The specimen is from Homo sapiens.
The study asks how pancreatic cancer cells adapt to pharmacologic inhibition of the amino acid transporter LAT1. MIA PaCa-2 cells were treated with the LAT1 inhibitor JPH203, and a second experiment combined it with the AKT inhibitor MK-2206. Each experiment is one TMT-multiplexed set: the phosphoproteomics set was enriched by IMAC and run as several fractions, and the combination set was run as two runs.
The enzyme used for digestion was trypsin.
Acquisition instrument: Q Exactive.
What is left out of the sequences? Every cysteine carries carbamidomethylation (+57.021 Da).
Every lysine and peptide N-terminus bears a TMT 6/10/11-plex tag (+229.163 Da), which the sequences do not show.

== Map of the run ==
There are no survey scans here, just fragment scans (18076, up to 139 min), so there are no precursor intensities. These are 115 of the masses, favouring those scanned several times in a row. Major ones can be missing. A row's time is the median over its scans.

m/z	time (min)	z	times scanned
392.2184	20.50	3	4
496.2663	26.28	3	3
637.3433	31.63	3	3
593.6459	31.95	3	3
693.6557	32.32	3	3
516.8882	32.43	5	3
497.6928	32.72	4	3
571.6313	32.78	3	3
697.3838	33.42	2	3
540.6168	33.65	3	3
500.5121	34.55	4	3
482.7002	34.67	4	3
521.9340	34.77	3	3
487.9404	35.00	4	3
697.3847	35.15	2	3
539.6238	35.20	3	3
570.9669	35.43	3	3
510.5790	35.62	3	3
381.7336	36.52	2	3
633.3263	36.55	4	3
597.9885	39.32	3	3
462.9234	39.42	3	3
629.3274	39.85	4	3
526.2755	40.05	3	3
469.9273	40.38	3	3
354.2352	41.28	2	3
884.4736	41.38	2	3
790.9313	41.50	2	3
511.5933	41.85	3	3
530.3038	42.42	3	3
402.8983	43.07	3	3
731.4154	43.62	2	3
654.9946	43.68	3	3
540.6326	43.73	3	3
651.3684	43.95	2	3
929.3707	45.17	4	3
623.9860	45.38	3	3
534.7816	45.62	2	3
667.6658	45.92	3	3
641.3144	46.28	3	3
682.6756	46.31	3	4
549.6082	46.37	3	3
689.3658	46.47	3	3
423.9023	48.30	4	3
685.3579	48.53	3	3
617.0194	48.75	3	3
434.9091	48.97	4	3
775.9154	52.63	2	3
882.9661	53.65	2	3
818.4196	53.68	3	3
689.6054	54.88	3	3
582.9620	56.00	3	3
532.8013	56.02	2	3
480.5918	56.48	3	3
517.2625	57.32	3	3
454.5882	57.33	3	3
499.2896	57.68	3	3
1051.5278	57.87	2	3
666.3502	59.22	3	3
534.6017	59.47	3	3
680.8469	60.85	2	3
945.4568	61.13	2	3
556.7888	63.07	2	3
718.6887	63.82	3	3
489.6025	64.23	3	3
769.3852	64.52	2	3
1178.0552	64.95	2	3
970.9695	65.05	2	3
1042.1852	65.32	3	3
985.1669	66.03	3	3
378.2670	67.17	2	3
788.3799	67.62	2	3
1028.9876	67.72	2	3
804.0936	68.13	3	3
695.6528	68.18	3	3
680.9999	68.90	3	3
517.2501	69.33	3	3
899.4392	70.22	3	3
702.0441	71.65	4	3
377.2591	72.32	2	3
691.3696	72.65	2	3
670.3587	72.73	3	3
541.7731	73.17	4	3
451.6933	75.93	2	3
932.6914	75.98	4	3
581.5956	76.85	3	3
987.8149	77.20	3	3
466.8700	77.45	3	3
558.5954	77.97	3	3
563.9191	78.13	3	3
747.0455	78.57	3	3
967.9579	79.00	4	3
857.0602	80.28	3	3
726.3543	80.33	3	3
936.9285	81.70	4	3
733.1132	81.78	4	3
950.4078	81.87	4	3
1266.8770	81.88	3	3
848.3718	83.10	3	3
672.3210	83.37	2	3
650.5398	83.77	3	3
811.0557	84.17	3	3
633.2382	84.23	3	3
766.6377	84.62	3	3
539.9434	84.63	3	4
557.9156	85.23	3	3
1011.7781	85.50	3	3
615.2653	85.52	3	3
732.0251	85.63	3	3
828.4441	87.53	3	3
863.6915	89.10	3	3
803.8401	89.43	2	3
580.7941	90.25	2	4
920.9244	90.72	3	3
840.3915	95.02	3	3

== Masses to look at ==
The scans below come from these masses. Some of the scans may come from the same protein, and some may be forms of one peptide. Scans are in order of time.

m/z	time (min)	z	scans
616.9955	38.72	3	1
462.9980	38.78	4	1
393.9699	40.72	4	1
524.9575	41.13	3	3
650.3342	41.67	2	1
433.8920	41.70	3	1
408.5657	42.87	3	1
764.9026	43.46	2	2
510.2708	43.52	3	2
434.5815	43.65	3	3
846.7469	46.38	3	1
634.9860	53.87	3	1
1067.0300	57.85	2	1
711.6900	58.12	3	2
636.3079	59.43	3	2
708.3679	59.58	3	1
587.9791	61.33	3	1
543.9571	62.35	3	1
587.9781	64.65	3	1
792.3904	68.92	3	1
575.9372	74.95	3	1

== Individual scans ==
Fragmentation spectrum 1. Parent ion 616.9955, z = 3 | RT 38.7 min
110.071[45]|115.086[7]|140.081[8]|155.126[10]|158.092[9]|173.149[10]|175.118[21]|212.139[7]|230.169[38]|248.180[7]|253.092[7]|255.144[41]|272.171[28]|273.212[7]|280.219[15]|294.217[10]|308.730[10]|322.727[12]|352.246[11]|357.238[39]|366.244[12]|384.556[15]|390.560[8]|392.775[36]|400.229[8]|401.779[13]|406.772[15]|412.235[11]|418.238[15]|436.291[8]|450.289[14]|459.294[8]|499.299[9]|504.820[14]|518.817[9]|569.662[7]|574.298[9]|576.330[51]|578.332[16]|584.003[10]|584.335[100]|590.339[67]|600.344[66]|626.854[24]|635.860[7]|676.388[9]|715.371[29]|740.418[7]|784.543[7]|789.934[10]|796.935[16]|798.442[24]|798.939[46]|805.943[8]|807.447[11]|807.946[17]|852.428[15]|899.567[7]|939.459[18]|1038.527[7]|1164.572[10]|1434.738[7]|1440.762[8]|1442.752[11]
Peak identities: 175.118 (y1); 272.171 (y2); 400.229 (y3); 499.299 (y4); 600.344 (y5); 715.371 (y6); 852.428 (y7); 939.459 (y8); 1038.527 (y9); 294.217 (b1++); 322.727 (b2++); 158.092 (y1-NH3); 255.144 (y2-NH3); 1164.572 (y11-H3PO4); 357.238 (b3-H3PO4++); 406.772 (b4-H3PO4++); 899.567 (b5-H3PO4); 450.289 (b5-H3PO4++); 518.817 (b6-H3PO4++); 576.330 (b7-H3PO4++); 626.854 (b8-H3PO4++); 676.388 (b9-H3PO4++); 740.418 (b10-H3PO4++); 584.335 (precursor-H3PO4+++); 253.092 (int. HD); 110.071 (immonium H); 230.169 (tag ion)
Proposed sequence: KGS(+79.97)VSHDTVQPR, confident, 99%
Source protein: RalBP1-associated Eps domain-containing protein 1 (REPS1, Q96D71)

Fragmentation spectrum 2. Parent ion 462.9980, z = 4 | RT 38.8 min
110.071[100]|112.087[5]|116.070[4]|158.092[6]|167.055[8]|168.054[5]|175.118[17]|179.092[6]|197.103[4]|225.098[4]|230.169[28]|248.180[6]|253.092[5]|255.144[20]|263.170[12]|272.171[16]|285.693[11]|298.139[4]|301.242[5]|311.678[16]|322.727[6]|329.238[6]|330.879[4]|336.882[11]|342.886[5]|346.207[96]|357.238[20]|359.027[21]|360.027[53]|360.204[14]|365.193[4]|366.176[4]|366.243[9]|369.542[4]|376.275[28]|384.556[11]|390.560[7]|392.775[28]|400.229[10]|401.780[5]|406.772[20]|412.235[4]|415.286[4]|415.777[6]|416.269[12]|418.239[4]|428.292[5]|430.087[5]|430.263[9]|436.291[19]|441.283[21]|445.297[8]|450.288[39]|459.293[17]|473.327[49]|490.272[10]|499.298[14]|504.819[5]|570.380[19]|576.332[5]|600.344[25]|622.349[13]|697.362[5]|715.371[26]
Same neutral mass as scan 1, in a different charge state and at about the same time. A modification may sit on another residue here, which would move the fragments between the two sites. Shared peaks include scan 1's b2++, y1, y2, y3, y4, y5 and y6.
Peak identities: 175.118 (y1); 272.171 (y2); 400.229 (y3); 499.298 (y4); 600.344 (y5); 715.371 (y6); 322.727 (b2++); 366.243 (b3++); 415.777 (b4++); 158.092 (y1-NH3); 255.144 (y2-NH3); 697.362 (y6-H2O); 357.238 (b3-H2O++); 406.772 (b4-H2O++); 450.288 (b5-H3PO4++); 490.272 (b5-H2O++); 576.332 (b7-H3PO4++); 110.071 (immonium H); 112.087 (immonium R-NH3); 230.169 (tag ion)
Proposed sequence: KGSVS(+79.97)HDTVQPR, tentative, 55%; else KGS(+79.97)VSHDTVQPR, tentative, 45%
Localization is not certain.
Source protein: RalBP1-associated Eps domain-containing protein 1 (REPS1, Q96D71)

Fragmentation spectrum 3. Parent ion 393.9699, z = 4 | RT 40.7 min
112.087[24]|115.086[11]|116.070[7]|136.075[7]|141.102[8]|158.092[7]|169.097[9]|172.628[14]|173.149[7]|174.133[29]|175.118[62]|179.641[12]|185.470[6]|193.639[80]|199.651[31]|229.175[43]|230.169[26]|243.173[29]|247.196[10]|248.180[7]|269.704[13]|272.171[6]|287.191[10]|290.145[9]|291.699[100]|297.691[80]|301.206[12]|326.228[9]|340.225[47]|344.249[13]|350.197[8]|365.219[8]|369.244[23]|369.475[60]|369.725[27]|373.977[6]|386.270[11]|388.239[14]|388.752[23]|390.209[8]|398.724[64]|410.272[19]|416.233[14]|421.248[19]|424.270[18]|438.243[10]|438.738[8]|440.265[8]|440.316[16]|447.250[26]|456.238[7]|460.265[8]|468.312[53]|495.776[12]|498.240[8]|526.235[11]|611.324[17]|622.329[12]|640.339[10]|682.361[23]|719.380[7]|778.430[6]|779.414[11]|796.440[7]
Peak identities: 175.118 (y1); 290.145 (y2); 386.270 (b1); 193.639 (b1++); 243.173 (b2++); 291.699 (b3++); 340.225 (b4++); 388.752 (b5++); 424.270 (b6++); 158.092 (y1-NH3); 350.197 (y6-H3PO4++); 796.440 (y7-H3PO4); 398.724 (y7-H3PO4++); 447.250 (y8-H3PO4++); 495.776 (y9-H3PO4++); 468.312 (b2-NH3); 369.475 (precursor-H3PO4++++); 141.102 (int. PA-CO); 169.097 (int. PA); 112.087 (immonium R-NH3); 230.169 (tag ion); 369.725 (precursor-H3PO4++++ iso1)
Proposed sequence: RVPPPALS(+79.97)RDR, confident, 99%
Source protein: Eukaryotic translation initiation factor 3 subunit A (EIF3A, Q14152)

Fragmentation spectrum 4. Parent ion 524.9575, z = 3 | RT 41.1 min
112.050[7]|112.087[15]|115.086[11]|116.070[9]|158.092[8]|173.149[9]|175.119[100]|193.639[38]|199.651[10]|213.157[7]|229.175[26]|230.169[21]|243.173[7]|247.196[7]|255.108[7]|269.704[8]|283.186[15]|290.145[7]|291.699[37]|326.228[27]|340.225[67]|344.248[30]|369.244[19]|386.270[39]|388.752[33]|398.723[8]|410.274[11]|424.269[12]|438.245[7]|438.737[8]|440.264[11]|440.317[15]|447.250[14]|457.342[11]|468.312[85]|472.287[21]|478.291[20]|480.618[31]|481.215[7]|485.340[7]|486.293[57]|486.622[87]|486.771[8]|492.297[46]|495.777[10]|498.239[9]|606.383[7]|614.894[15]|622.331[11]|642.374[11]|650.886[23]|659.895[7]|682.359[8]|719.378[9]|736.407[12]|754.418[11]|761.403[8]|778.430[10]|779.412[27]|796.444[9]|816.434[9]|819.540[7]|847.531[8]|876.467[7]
The same neutral mass as scan 3, in a different charge state and at about the same time. The peaks in common include scan 3's b1++, b2++, b3++, b4++, b5++, b6++, y1 and y2.
Peak identities: 175.119 (y1); 290.145 (y2); 386.270 (b1); 193.639 (b1++); 485.340 (b2); 243.173 (b2++); 291.699 (b3++); 340.225 (b4++); 388.752 (b5++); 847.531 (b6); 424.269 (b6++); 158.092 (y1-NH3); 796.444 (y7-H3PO4); 398.723 (y7-H3PO4++); 447.250 (y8-H3PO4++); 495.777 (y9-H3PO4++); 468.312 (b2-NH3); 283.186 (b3-NH3++); 650.886 (b10-H3PO4++); 457.342 (a2); 819.540 (a6); 492.297 (precursor-H3PO4+++); 112.087 (immonium R-NH3); 230.169 (tag ion)
Proposed sequence: RVPPPALS(+79.97)RDR, confident, 99%
Source protein: Eukaryotic translation initiation factor 3 subunit A (EIF3A, Q14152)

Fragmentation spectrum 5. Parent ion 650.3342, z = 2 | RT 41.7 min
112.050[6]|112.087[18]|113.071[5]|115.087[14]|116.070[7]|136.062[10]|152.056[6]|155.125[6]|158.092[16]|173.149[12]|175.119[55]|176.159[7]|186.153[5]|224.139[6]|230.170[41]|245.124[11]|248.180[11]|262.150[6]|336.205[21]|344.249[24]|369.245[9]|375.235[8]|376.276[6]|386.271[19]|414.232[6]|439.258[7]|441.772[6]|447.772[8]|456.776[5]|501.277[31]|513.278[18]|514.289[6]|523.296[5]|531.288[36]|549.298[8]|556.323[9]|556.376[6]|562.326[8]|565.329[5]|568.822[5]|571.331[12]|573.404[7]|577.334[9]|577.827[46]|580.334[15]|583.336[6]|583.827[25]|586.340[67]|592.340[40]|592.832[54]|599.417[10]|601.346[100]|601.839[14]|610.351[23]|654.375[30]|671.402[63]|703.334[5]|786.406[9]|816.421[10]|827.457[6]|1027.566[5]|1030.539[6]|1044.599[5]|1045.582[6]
Peak identities: 175.119 (y1); 262.150 (y2); 375.235 (y3); 386.271 (b1); 556.376 (b3); 671.402 (b4); 336.205 (b4++); 158.092 (y1-NH3); 245.124 (y2-NH3); 531.288 (y5-H3PO4); 703.334 (y7-H3PO4); 816.421 (y8-H3PO4); 654.375 (b4-NH3); 827.457 (b6-H3PO4); 414.232 (b6-H3PO4++); 1027.566 (b8-H3PO4); 514.289 (b8-H3PO4++); 601.346 (precursor-H3PO4++); 112.087 (immonium R-NH3); 230.170 (tag ion)
Proposed sequence: RLGDSS(+79.97)LSR, fairly confident, 85%; else RLGDS(+79.97)SLSR, doubtful, 15%
Localization is not certain.
Source protein: Eukaryotic translation initiation factor 3 subunit A (EIF3A, Q14152)

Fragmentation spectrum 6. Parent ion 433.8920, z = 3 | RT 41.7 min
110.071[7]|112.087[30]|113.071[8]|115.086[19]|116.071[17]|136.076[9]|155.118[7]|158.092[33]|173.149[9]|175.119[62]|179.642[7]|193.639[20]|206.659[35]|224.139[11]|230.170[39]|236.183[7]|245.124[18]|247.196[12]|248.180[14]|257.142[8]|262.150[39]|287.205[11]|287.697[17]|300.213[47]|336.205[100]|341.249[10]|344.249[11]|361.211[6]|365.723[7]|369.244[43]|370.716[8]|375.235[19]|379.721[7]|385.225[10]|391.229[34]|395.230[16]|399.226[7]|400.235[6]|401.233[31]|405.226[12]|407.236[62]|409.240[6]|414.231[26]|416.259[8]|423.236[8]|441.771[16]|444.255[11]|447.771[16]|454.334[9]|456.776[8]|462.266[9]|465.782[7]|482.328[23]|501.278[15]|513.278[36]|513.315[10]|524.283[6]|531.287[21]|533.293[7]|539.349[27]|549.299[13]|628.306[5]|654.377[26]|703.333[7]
Same neutral mass as scan 5, at another charge and at about the same time. A modification may sit on another residue here, which would move the fragments between the two sites. The peaks in common include scan 5's b4++, y1, y2 and y3.
Peak identities: 175.119 (y1); 262.150 (y2); 375.235 (y3); 462.266 (y4); 193.639 (b1++); 336.205 (b4++); 158.092 (y1-NH3); 245.124 (y2-NH3); 444.255 (y4-H2O); 531.287 (y5-H3PO4); 703.333 (y7-H3PO4); 482.328 (b2-NH3); 539.349 (b3-NH3); 654.377 (b4-NH3); 370.716 (b5-H3PO4++); 414.231 (b6-H3PO4++); 401.233 (precursor-H3PO4+++); 112.087 (immonium R-NH3); 230.170 (tag ion)
Proposed sequence: RLGDS(+79.97)SLSR, leaning, 70%; else RLGDSS(+79.97)LSR, doubtful, 25%
Localization is not certain.
Source protein: Eukaryotic translation initiation factor 3 subunit A (EIF3A, Q14152)

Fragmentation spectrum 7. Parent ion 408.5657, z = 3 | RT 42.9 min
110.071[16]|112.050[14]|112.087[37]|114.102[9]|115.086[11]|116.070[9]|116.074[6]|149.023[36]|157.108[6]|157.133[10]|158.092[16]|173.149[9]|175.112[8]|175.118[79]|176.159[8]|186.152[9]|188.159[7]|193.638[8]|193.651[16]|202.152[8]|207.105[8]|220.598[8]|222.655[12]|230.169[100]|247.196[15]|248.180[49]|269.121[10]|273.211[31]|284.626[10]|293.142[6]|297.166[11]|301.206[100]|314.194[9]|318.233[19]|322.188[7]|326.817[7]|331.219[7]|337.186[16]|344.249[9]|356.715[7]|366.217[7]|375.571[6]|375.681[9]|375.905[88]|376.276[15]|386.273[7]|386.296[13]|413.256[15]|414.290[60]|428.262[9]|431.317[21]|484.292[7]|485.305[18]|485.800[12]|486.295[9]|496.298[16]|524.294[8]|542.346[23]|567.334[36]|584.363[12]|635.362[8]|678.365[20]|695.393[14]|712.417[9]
Peak identities: 175.118 (y1); 331.219 (y2); 222.655 (y3++); 301.206 (b1); 414.290 (b2); 542.346 (b3); 157.108 (y1-H2O); 158.092 (y1-NH3); 314.194 (y2-NH3); 584.363 (y5-H3PO4); 712.417 (y6-H3PO4); 356.715 (y6-H3PO4++); 413.256 (y7-H3PO4++); 273.211 (a1); 386.296 (a2); 375.905 (precursor-H3PO4+++); 112.087 (immonium R-NH3); 230.169 (tag ion)
Proposed sequence: AIQAS(+79.97)IRR, fairly confident, 85%
Source protein: RalBP1-associated Eps domain-containing protein 1 (REPS1, Q96D71)

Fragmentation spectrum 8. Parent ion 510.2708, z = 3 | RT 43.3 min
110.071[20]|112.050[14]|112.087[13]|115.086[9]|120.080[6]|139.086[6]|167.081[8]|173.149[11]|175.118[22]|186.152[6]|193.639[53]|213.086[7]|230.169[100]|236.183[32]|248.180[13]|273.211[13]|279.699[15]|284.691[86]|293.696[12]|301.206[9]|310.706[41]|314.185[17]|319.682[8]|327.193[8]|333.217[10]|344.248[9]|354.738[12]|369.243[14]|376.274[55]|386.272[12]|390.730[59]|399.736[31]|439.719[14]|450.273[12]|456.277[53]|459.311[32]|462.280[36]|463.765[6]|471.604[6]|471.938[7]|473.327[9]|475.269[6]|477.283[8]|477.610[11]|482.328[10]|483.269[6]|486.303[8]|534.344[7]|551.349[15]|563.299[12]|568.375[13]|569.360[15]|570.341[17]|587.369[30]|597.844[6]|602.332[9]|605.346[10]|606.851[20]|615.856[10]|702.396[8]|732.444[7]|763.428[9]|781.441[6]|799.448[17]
Peak identities: 376.274 (y1); 386.272 (b1); 193.639 (b1++); 439.719 (b5++); 459.311 (y2-CH4SO); 587.369 (y3-CH4SO); 702.396 (y4-CH4SO); 799.448 (y5-CH4SO); 482.328 (b2-NH3); 568.375 (b3-H3PO4); 284.691 (b3-H3PO4++); 333.217 (b4-H3PO4++); 390.730 (b5-H3PO4++); 477.610 (precursor-H3PO4+++); 112.087 (immonium R-NH3); 230.169 (tag ion)
Proposed sequence: RLS(+79.97)PDQM(+15.99)K, confident, 99%
Source protein: Myopalladin (MYPN, Q86TC9)

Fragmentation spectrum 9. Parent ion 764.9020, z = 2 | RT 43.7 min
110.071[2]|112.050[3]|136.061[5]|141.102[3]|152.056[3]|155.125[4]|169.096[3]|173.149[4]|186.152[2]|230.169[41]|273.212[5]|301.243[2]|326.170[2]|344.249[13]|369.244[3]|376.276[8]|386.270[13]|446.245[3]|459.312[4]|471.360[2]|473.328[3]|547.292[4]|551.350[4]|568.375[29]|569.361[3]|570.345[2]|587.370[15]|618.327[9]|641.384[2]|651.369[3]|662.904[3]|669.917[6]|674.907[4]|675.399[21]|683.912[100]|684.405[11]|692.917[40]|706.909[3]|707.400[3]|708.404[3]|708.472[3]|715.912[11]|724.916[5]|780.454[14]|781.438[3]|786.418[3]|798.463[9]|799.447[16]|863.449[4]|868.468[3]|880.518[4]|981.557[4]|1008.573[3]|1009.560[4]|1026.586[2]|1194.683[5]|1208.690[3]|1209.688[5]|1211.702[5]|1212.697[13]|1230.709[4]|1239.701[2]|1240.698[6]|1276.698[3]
Peak identities: 376.276 (y1); 651.369 (y3); 863.449 (y5); 386.270 (b1); 459.312 (y2-CH4SO); 587.370 (y3-CH4SO); 799.447 (y5-CH4SO); 568.375 (b3-H3PO4); 780.454 (b5-H3PO4); 471.360 (a2); 715.912 (precursor-H3PO4++); 230.169 (tag ion)
Proposed sequence: RLS(+79.97)PDQM(+15.99)K, confident, 98%
Source protein: Myopalladin (MYPN, Q86TC9)

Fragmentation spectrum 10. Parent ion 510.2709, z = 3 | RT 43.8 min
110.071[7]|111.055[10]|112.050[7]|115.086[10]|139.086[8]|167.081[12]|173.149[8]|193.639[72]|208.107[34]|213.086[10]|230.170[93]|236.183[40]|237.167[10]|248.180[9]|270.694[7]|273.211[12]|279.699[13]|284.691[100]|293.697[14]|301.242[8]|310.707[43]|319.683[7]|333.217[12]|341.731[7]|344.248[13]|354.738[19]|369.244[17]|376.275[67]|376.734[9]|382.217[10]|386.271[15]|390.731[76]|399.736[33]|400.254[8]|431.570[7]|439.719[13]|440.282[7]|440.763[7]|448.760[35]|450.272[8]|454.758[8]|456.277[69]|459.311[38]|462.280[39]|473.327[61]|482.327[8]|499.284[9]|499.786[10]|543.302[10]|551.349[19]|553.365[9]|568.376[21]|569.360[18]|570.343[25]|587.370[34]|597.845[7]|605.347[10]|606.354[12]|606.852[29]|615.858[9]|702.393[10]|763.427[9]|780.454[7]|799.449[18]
Same precursor as scan 8. Recurring here: scan 8's b1, b1++, b5++ and y1.
Peak identities: 376.275 (y1); 386.271 (b1); 193.639 (b1++); 439.719 (b5++); 459.311 (y2-CH4SO); 587.370 (y3-CH4SO); 702.393 (y4-CH4SO); 799.449 (y5-CH4SO); 482.327 (b2-NH3); 568.376 (b3-H3PO4); 284.691 (b3-H3PO4++); 333.217 (b4-H3PO4++); 780.454 (b5-H3PO4); 390.731 (b5-H3PO4++); 454.758 (b6-H3PO4++); 230.170 (tag ion)
Proposed sequence: RLS(+79.97)PDQM(+15.99)K, confident, 99%
Source protein: Myopalladin (MYPN, Q86TC9)

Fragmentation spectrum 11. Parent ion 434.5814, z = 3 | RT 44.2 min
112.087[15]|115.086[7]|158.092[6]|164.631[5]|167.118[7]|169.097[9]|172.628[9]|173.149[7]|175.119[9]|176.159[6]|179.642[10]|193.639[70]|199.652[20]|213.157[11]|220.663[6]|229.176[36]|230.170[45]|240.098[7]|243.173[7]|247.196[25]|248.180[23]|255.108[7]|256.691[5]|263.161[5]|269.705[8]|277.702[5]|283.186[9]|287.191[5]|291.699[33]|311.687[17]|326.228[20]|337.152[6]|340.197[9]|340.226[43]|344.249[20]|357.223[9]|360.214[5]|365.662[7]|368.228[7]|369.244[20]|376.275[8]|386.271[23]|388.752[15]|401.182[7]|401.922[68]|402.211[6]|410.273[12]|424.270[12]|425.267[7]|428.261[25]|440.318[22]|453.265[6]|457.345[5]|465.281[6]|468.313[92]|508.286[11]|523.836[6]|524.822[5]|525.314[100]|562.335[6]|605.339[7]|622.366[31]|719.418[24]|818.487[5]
Against scan 3, the neutral mass is about 271.13 Da lighter. The peaks in common include scan 3's b1, b1++, b2++, b3++, b4++, b5++, b6++ and y1.
Peak identities: 175.119 (y1); 386.271 (b1); 193.639 (b1++); 243.173 (b2++); 291.699 (b3++); 340.226 (b4++); 388.752 (b5++); 424.270 (b6++); 158.092 (y1-NH3); 357.223 (y3-H3PO4); 428.261 (y4-H3PO4); 255.108 (y4-NH3++); 525.314 (y5-H3PO4); 263.161 (y5-H3PO4++); 622.366 (y6-H3PO4); 311.687 (y6-H3PO4++); 719.418 (y7-H3PO4); 360.214 (y7-H3PO4++); 818.487 (y8-H3PO4); 468.313 (b2-NH3); 283.186 (b3-NH3++); 457.345 (a2); 401.922 (precursor-H3PO4+++); 169.097 (int. PA); 112.087 (immonium R-NH3); 230.170 (tag ion)
Proposed sequence: RVPPPALS(+79.97)R, confident, 99%
Source protein: Eukaryotic translation initiation factor 3 subunit A (EIF3A, Q14152)

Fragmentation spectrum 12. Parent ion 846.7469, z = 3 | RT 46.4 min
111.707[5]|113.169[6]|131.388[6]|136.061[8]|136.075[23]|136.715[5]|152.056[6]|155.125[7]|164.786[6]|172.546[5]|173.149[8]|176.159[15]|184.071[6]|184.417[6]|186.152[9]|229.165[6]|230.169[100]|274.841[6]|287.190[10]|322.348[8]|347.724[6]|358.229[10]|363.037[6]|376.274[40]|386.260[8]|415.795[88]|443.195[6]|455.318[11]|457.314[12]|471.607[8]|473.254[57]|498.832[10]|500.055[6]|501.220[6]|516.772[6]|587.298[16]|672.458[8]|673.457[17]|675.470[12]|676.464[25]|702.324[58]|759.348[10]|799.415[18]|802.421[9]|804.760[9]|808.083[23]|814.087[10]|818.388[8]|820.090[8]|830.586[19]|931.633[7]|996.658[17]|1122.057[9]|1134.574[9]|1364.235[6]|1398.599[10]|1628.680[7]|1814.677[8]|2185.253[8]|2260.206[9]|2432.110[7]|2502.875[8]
Peak identities: 376.274 (y1); 830.586 (y3); 415.795 (y3++); 931.633 (y4); 287.190 (b1); 358.229 (b2); 473.254 (b3); 587.298 (b4); 702.324 (b5); 759.348 (b6); 457.314 (y4-H2O++); 814.087 (precursor-H3PO4+++); 455.318 (int. PK); 136.075 (immonium Y); 230.169 (tag ion)
Proposed sequence: GADNDGS(+79.97)GSESGYTTPKK, tentative, 55%; else GADNDGSGS(+79.97)ESGYTTPKK, doubtful, 15%; else GADNDGSGSESGYTT(+79.97)PKK, doubtful, 10%; else GADNDGSGSES(+79.97)GYTTPKK, doubtful, 10%
Localization is not certain.
Source protein: FMR1-interacting protein NUFIP2 (NUFIP2, Q7Z417)

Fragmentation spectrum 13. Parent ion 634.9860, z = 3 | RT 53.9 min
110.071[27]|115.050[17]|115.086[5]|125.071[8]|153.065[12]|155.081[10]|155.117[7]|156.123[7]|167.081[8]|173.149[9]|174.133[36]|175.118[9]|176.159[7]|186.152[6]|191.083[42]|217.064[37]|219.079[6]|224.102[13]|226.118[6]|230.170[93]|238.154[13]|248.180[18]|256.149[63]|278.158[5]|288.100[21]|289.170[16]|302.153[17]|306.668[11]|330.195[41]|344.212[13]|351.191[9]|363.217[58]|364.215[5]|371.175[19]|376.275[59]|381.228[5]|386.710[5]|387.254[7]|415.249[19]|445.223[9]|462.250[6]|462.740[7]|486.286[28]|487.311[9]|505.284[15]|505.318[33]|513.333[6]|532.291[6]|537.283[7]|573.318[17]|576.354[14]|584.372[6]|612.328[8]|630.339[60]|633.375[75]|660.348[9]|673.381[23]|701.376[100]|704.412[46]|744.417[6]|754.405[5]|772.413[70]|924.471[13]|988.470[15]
Peak identities: 376.275 (y1); 505.318 (y2); 576.354 (y3); 633.375 (y4); 704.412 (y5); 344.212 (b1); 415.249 (b2); 486.286 (b3); 573.318 (b4); 630.339 (b5); 701.376 (b6); 772.413 (b7); 487.311 (y2-H2O); 660.348 (y12-H3PO4++); 612.328 (b5-H2O); 754.405 (b7-H2O); 988.470 (b9-H3PO4); 387.254 (a2); 673.381 (a6); 744.417 (a7); 191.083 (int. AM(+15.99)-CO); 219.079 (int. AM(+15.99)); 230.170 (tag ion)
Proposed sequence: NAASGAAM(+15.99)S(+79.97)LAGAEK, confident, 99%
Source protein: Amino acid transporter heavy chain SLC3A2 (SLC3A2, P08195)

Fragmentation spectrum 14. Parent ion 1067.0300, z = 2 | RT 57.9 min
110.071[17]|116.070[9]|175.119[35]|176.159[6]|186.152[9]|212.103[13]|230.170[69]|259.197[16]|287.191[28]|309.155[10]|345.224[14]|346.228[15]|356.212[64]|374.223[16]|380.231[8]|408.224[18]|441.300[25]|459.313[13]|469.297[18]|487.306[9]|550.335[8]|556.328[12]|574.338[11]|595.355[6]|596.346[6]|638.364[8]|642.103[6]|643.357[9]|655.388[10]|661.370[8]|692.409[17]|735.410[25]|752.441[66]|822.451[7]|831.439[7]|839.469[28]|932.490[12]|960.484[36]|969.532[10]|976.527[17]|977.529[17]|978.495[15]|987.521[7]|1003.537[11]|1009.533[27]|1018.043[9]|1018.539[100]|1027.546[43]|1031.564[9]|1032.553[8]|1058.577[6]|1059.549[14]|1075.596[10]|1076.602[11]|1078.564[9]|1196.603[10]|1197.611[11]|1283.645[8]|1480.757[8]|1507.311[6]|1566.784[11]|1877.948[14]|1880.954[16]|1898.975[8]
Peak identities: 175.119 (y1); 345.224 (y3); 655.388 (y6); 752.441 (y7); 839.469 (y8); 976.527 (y9); 1075.596 (y10); 287.191 (b1); 374.223 (b2); 487.306 (b3); 574.338 (b4); 661.370 (b5); 638.364 (y6-NH3); 735.410 (y7-NH3); 822.451 (y8-NH3); 1058.577 (y10-NH3); 356.212 (b2-H2O); 469.297 (b3-H2O); 556.328 (b4-H2O); 643.357 (b5-H2O); 831.439 (b7-H3PO4); 960.484 (b8-H3PO4); 1059.549 (b9-H3PO4); 1196.603 (b10-H3PO4); 1283.645 (b11-H3PO4); 259.197 (a1); 346.228 (a2); 459.313 (a3); 1018.043 (precursor-H3PO4++); 212.103 (int. PN); 309.155 (int. PPN); 408.224 (int. PPNV); 110.071 (immonium H); 230.170 (tag ion); 977.529 (y9 iso1); 1076.602 (y10 iso1); 1197.611 (b10-H3PO4 iso1)
Proposed sequence: GSISSTS(+79.97)EVHSPPNVGLR, tentative, 45%; else GSISST(+79.97)SEVHSPPNVGLR, tentative, 45%; else GSISS(+79.97)TSEVHSPPNVGLR, doubtful, 5%
Localization is not certain.
Source protein: PH-interacting protein (PHIP, Q8WWQ0)

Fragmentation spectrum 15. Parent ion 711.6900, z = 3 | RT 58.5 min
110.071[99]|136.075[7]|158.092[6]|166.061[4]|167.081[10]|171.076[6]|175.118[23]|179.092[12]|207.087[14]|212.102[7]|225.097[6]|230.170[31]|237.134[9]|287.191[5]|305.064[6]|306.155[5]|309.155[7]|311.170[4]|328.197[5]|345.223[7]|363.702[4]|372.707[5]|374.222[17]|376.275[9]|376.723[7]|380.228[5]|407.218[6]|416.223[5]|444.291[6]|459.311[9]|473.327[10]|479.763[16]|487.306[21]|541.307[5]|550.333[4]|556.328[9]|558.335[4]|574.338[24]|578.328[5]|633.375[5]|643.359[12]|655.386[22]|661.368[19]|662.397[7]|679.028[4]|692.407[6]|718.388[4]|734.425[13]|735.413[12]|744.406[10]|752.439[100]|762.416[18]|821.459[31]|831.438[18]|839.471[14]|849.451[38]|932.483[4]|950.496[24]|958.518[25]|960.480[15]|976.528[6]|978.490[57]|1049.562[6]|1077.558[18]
Peak identities: 175.118 (y1); 345.223 (y3); 444.291 (y4); 558.335 (y5); 655.386 (y6); 328.197 (y6++); 752.439 (y7); 376.723 (y7++); 287.191 (b1); 374.222 (b2); 487.306 (b3); 574.338 (b4); 661.368 (b5); 762.416 (b6); 849.451 (b7); 978.490 (b8); 1077.558 (b9); 158.092 (y1-NH3); 541.307 (y5-NH3); 735.413 (y7-NH3); 821.459 (y8-H3PO4); 958.518 (y9-H3PO4); 479.763 (y9-H3PO4++); 556.328 (b4-H2O); 643.359 (b5-H2O); 744.406 (b6-H2O); 831.438 (b7-H2O); 960.480 (b8-H2O); 459.311 (a3); 633.375 (a5); 734.425 (a6); 950.496 (a8); 1049.562 (a9); 679.028 (precursor-H3PO4+++); 212.102 (int. PN); 237.134 (int. VH); 305.064 (int. HS(+79.97)); 309.155 (int. PPN); 311.170 (int. PNV); 578.328 (int. PPNVGL); 110.071 (immonium H); 230.170 (tag ion)
Proposed sequence: GSISSTSEVHS(+79.97)PPNVGLR, confident, 98%
Source protein: PH-interacting protein (PHIP, Q8WWQ0)

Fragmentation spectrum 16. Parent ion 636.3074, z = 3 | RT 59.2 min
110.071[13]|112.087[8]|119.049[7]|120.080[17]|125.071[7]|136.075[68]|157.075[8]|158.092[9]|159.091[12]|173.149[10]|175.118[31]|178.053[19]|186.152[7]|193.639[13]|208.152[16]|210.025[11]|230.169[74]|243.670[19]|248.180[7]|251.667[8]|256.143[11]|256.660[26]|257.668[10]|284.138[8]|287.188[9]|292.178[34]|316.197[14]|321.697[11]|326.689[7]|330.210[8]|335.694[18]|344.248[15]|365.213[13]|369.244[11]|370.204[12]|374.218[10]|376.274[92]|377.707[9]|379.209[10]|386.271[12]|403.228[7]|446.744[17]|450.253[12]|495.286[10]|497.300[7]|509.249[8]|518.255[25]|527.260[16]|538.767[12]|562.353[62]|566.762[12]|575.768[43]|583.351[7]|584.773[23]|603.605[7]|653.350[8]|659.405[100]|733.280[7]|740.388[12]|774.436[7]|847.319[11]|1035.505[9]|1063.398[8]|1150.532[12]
Peak identities: 376.274 (y1); 562.353 (y2); 659.405 (y3); 330.210 (y3++); 774.436 (y4); 386.271 (b1); 193.639 (b1++); 257.668 (b2++); 321.697 (y3-NH3++); 497.300 (b2-NH3); 583.351 (b3-H3PO4); 292.178 (b3-H3PO4++); 335.694 (b4-H3PO4++); 379.209 (b5-H3PO4++); 1035.505 (b7-H3PO4); 518.255 (b7-H3PO4++); 1150.532 (b8-H3PO4); 575.768 (b8-H3PO4++); 256.143 (int. PW-CO); 284.138 (int. PW); 112.087 (immonium R-NH3); 136.075 (immonium Y); 159.091 (immonium W); 230.169 (tag ion)
Proposed sequence: RQS(+79.97)SSYDDPWK, fairly confident, 95%; else RQSS(+79.97)SYDDPWK, doubtful, 5%
Localization is not certain.
Source protein: RalBP1-associated Eps domain-containing protein 1 (REPS1, Q96D71)

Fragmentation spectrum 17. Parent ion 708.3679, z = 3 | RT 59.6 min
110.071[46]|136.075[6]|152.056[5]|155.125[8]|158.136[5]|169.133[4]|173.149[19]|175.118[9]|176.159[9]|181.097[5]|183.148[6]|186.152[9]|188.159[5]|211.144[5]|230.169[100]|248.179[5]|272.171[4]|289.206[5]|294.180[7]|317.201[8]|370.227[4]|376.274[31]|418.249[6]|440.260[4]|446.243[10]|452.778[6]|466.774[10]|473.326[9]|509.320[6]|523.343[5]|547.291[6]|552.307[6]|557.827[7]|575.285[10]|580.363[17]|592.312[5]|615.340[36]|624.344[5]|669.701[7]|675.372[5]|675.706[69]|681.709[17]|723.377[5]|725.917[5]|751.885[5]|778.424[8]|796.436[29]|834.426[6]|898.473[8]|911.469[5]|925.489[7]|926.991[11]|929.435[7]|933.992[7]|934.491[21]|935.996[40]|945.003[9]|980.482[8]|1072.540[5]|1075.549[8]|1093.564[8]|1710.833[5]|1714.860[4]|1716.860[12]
Peak identities: 376.274 (y1); 523.343 (y2); 580.363 (y3); 796.436 (y5); 911.469 (y6); 317.201 (b1); 446.243 (b2); 575.285 (b3); 466.774 (b4++); 778.424 (y5-H2O); 980.482 (y7-H3PO4); 1093.564 (y8-H3PO4); 725.917 (y9-H3PO4++); 557.827 (b6-H3PO4++); 615.340 (b7-H3PO4++); 723.377 (b9-H3PO4++); 751.885 (b10-H3PO4++); 289.206 (a1); 418.249 (a2); 547.291 (a3); 675.706 (precursor-H3PO4+++); 230.169 (tag ion)
Proposed sequence: SEEKIS(+79.97)DSEGFK, confident, 99%
Source protein: Splicing factor, proline- and glutamine-rich (SFPQ, P23246)

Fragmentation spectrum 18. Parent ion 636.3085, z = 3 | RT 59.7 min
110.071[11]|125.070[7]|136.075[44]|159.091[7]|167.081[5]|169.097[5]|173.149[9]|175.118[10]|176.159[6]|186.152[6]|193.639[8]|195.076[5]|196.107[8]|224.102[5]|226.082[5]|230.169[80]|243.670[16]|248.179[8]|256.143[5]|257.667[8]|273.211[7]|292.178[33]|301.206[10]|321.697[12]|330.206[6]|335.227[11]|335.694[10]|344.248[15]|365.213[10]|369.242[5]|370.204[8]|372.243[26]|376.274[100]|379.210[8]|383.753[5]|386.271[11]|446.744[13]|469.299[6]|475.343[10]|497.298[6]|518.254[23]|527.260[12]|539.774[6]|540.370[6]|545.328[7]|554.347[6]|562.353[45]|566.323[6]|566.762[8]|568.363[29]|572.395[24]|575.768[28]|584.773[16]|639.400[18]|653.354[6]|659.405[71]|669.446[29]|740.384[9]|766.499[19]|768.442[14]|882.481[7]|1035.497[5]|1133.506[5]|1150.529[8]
The same precursor as scan 16. Recurring here: scan 16's b1, b1++, b2++, y1, y2, y3 and y3++.
Peak identities: 376.274 (y1); 562.353 (y2); 659.405 (y3); 330.206 (y3++); 386.271 (b1); 193.639 (b1++); 257.667 (b2++); 545.328 (y2-NH3); 321.697 (y3-NH3++); 497.298 (b2-NH3); 292.178 (b3-H3PO4++); 335.694 (b4-H3PO4++); 379.210 (b5-H3PO4++); 1035.497 (b7-H3PO4); 518.254 (b7-H3PO4++); 1150.529 (b8-H3PO4); 575.768 (b8-H3PO4++); 136.075 (immonium Y); 159.091 (immonium W); 230.169 (tag ion)
Proposed sequence: RQS(+79.97)SSYDDPWK, fairly confident, 95%; else RQSS(+79.97)SYDDPWK, doubtful, 5%
Localization is not certain.
Source protein: RalBP1-associated Eps domain-containing protein 1 (REPS1, Q96D71)

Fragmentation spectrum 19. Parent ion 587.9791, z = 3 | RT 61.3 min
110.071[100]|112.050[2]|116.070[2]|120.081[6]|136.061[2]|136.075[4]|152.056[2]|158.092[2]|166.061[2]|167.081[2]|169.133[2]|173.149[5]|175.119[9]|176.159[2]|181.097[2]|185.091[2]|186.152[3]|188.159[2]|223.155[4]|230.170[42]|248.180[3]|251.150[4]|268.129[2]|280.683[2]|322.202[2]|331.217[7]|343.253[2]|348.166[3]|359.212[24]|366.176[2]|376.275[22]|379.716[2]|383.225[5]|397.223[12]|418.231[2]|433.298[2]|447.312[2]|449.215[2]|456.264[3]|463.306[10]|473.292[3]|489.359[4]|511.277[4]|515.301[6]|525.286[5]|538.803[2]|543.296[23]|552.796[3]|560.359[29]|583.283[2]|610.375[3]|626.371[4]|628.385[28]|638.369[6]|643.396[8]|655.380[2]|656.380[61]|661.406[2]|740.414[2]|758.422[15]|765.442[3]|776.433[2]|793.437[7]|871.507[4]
Peak identities: 376.275 (y1); 463.306 (y2); 560.359 (y3); 280.683 (y3++); 359.212 (b1); 456.264 (b2); 543.296 (b3); 656.380 (b4); 793.437 (b5); 397.223 (b5++); 511.277 (b7++); 223.155 (y2-H2O++); 643.396 (y4-H3PO4); 322.202 (y4-H3PO4++); 758.422 (y5-H3PO4); 379.716 (y5-H3PO4++); 871.507 (y6-H3PO4); 525.286 (b3-H2O); 638.369 (b4-H2O); 552.796 (b8-H3PO4++); 331.217 (a1); 515.301 (a3); 628.385 (a4); 765.442 (a5); 167.081 (int. PS-H2O); 185.091 (int. PS); 251.150 (int. LH); 366.176 (int. HLD); 110.071 (immonium H); 230.170 (tag ion)
Proposed sequence: EPSLHLDT(+79.97)PSK, confident, 99%
Source protein: DNA topoisomerase 2-binding protein 1 (TOPBP1, Q92547)

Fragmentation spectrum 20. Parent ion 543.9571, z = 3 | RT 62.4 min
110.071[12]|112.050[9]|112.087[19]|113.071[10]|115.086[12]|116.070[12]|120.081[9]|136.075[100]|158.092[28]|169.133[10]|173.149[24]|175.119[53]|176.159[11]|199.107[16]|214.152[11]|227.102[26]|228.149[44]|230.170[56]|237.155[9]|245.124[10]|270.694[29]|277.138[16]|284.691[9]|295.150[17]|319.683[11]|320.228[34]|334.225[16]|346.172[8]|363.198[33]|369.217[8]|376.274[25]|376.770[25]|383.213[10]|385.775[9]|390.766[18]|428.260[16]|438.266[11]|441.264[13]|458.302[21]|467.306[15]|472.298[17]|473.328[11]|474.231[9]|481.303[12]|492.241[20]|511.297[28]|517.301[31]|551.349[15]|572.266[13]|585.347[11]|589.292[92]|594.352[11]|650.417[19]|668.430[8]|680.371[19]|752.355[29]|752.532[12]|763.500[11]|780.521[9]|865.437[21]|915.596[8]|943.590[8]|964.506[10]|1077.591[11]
Peak identities: 175.119 (y1); 363.198 (y3); 492.241 (y4); 589.292 (y5); 295.150 (y5++); 752.355 (y6); 865.437 (y7); 964.506 (y8); 1077.591 (y9); 277.138 (b2++); 383.213 (b4++); 158.092 (y1-NH3); 245.124 (y2-NH3); 346.172 (y3-NH3); 474.231 (y4-H2O); 572.266 (y5-NH3); 228.149 (b2-H3PO4++); 284.691 (b3-H3PO4++); 334.225 (b4-H3PO4++); 780.521 (b5-H3PO4); 390.766 (b5-H3PO4++); 943.590 (b6-H3PO4); 472.298 (b6-H3PO4++); 585.347 (b8-H3PO4++); 511.297 (precursor-H3PO4+++); 199.107 (int. PE-CO); 227.102 (int. PE); 112.087 (immonium R-NH3); 136.075 (immonium Y); 230.170 (tag ion)
Proposed sequence: S(+79.97)RLVLYPETSR, confident, 99%
Source protein: Torsin-4A (TOR4A, Q9NXH8)

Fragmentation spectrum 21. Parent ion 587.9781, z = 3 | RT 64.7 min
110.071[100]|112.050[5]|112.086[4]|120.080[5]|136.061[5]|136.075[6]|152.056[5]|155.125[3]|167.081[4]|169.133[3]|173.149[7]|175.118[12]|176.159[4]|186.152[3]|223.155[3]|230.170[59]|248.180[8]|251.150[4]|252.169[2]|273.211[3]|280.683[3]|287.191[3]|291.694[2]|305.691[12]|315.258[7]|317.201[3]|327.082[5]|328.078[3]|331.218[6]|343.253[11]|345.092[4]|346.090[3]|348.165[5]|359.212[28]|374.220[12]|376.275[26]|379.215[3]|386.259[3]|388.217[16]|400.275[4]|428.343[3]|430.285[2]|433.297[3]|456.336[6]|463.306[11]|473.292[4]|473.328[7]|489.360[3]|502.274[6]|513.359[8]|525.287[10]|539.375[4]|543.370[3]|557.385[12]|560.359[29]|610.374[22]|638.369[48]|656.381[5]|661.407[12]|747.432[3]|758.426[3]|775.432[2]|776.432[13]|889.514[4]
Same precursor as scan 19, but 3 min later. A modification may sit on another residue here, which would move the fragments between the two sites. Shared peaks include scan 19's b1, y1, y2, y3 and y3++.
Peak identities: 376.275 (y1); 463.306 (y2); 560.359 (y3); 280.683 (y3++); 661.407 (y4); 776.432 (y5); 889.514 (y6); 359.212 (b1); 758.426 (y5-H2O); 525.287 (b3-H3PO4); 638.369 (b4-H3PO4); 775.432 (b5-H3PO4); 388.217 (b5-H3PO4++); 502.274 (b7-H3PO4++); 331.218 (a1); 223.155 (int. LH-CO); 251.150 (int. LH); 110.071 (immonium H); 230.170 (tag ion)
Proposed sequence: EPS(+79.97)LHLDTPSK, confident, 99%
Source protein: DNA topoisomerase 2-binding protein 1 (TOPBP1, Q92547)

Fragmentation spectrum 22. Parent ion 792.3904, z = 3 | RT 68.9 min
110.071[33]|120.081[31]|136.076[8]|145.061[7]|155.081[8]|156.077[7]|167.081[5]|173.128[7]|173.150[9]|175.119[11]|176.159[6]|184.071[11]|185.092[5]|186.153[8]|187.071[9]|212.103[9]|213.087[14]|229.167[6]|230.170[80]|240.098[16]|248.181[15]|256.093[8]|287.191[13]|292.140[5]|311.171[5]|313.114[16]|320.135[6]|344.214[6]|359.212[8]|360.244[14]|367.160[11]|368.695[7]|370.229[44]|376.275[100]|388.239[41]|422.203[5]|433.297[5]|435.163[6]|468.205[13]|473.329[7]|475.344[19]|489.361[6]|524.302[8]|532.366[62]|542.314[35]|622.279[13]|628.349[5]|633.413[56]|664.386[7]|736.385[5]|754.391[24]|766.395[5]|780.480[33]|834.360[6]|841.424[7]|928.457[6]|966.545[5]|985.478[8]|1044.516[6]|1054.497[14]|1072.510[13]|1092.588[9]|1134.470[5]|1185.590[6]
Peak identities: 376.275 (y1); 475.344 (y2); 532.366 (y3); 633.413 (y4); 780.480 (y5); 966.545 (y7); 287.191 (b1); 388.239 (b2); 542.314 (b4); 754.391 (b6); 841.424 (b7); 928.457 (b8); 985.478 (b9); 1072.510 (b10); 1185.590 (b11); 1092.588 (y9-H3PO4); 370.229 (b2-H2O); 524.302 (b4-H2O); 736.385 (b6-H2O); 1054.497 (b10-H2O); 360.244 (a2); 1044.516 (a10); 145.061 (int. SG); 155.081 (int. PG); 185.092 (int. PD-CO); 187.071 (int. GE); 213.087 (int. PD); 367.160 (int. PGPD); 120.081 (immonium F); 230.170 (tag ion)
Proposed sequence: GTPGPDSSGSLGS(+79.97)GEFTGVK, confident, 98%
Source protein: Epidermal growth factor receptor substrate 15-like 1 (EPS15L1, Q9UBC2)

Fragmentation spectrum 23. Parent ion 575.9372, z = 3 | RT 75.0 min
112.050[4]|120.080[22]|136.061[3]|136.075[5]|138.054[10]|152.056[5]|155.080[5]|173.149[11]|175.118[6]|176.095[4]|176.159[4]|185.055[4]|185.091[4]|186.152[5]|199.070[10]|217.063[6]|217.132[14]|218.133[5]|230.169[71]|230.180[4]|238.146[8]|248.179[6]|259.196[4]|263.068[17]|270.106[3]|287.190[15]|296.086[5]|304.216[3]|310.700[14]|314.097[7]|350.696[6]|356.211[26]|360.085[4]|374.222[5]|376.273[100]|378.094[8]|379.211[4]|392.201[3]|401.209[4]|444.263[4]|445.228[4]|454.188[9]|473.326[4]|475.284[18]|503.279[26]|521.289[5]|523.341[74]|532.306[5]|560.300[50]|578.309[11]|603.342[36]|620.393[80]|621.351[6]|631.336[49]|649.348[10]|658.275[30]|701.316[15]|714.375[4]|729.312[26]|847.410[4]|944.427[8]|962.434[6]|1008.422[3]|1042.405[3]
Peak identities: 376.273 (y1); 523.341 (y2); 620.393 (y3); 310.700 (y3++); 287.190 (b1); 454.188 (b2); 658.275 (b4); 729.312 (b5); 356.211 (b2-H3PO4); 503.279 (b3-H3PO4); 560.300 (b4-H3PO4); 631.336 (b5-H3PO4); 1008.422 (b8-H3PO4); 1042.405 (b8-CH4SO); 259.196 (a1); 701.316 (a5); 263.068 (int. M(+15.99)D); 378.094 (int. M(+15.99)DD); 120.080 (immonium F); 230.169 (tag ion)
Proposed sequence: GS(+79.97)FGAM(+15.99)DDPFK, confident, 99%
Source protein: Epidermal growth factor receptor substrate 15-like 1 (EPS15L1, Q9UBC2)

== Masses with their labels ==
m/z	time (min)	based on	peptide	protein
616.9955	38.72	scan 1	KGS(+79.97)VSHDTVQPR	REPS1
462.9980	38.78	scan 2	KGSVS(+79.97)HDTVQPR (site uncertain)	REPS1
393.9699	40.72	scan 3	RVPPPALS(+79.97)RDR	EIF3A
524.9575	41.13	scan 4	RVPPPALS(+79.97)RDR	EIF3A
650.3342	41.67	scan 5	RLGDSS(+79.97)LSR (site uncertain)	EIF3A
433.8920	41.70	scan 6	RLGDS(+79.97)SLSR (site uncertain)	EIF3A
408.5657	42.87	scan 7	AIQAS(+79.97)IRR	REPS1
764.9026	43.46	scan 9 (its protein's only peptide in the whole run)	RLS(+79.97)PDQM(+15.99)K	MYPN (rests on one peptide)
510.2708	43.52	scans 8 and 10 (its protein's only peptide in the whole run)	RLS(+79.97)PDQM(+15.99)K	MYPN (rests on one peptide)
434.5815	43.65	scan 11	RVPPPALS(+79.97)R	EIF3A
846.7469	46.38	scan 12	GADNDGS(+79.97)GSESGYTTPKK (site uncertain)	NUFIP2
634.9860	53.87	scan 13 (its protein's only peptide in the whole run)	NAASGAAM(+15.99)S(+79.97)LAGAEK	SLC3A2 (rests on one peptide)
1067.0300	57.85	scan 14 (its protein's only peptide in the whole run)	GSISSTS(+79.97)EVHSPPNVGLR (site uncertain)	PHIP (rests on one peptide)
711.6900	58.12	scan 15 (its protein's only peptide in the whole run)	GSISSTSEVHS(+79.97)PPNVGLR	PHIP (rests on one peptide)
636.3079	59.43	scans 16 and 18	RQS(+79.97)SSYDDPWK (site uncertain)	REPS1
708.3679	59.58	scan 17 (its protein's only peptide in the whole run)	SEEKIS(+79.97)DSEGFK	SFPQ (rests on one peptide)
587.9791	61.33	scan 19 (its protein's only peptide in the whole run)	EPSLHLDT(+79.97)PSK	TOPBP1 (rests on one peptide)
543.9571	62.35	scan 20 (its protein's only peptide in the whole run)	S(+79.97)RLVLYPETSR	TOR4A (rests on one peptide)
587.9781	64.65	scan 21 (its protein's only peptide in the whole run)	EPS(+79.97)LHLDTPSK	TOPBP1 (rests on one peptide)
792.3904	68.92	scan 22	GTPGPDSSGSLGS(+79.97)GEFTGVK	EPS15L1
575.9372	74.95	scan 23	GS(+79.97)FGAM(+15.99)DDPFK	EPS15L1

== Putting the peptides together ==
- Scans 1, 2, 7, 16 and 18: 3 peptides of RalBP1-associated Eps domain-containing protein 1 (REPS1, Q96D71). These scans cover residues 141-152, 270-280 and 747-754 of its 796 residues.
- Scans 3, 4, 5, 6 and 11: 3 peptides of Eukaryotic translation initiation factor 3 subunit A (EIF3A, Q14152). These scans cover residues 877-885 and 1329-1339 of its 1382 residues.
- Scans 22 and 23: 2 peptides of Epidermal growth factor receptor substrate 15-like 1 (EPS15L1, Q9UBC2). These scans cover residues 365-384 and 592-602 of its 864 residues.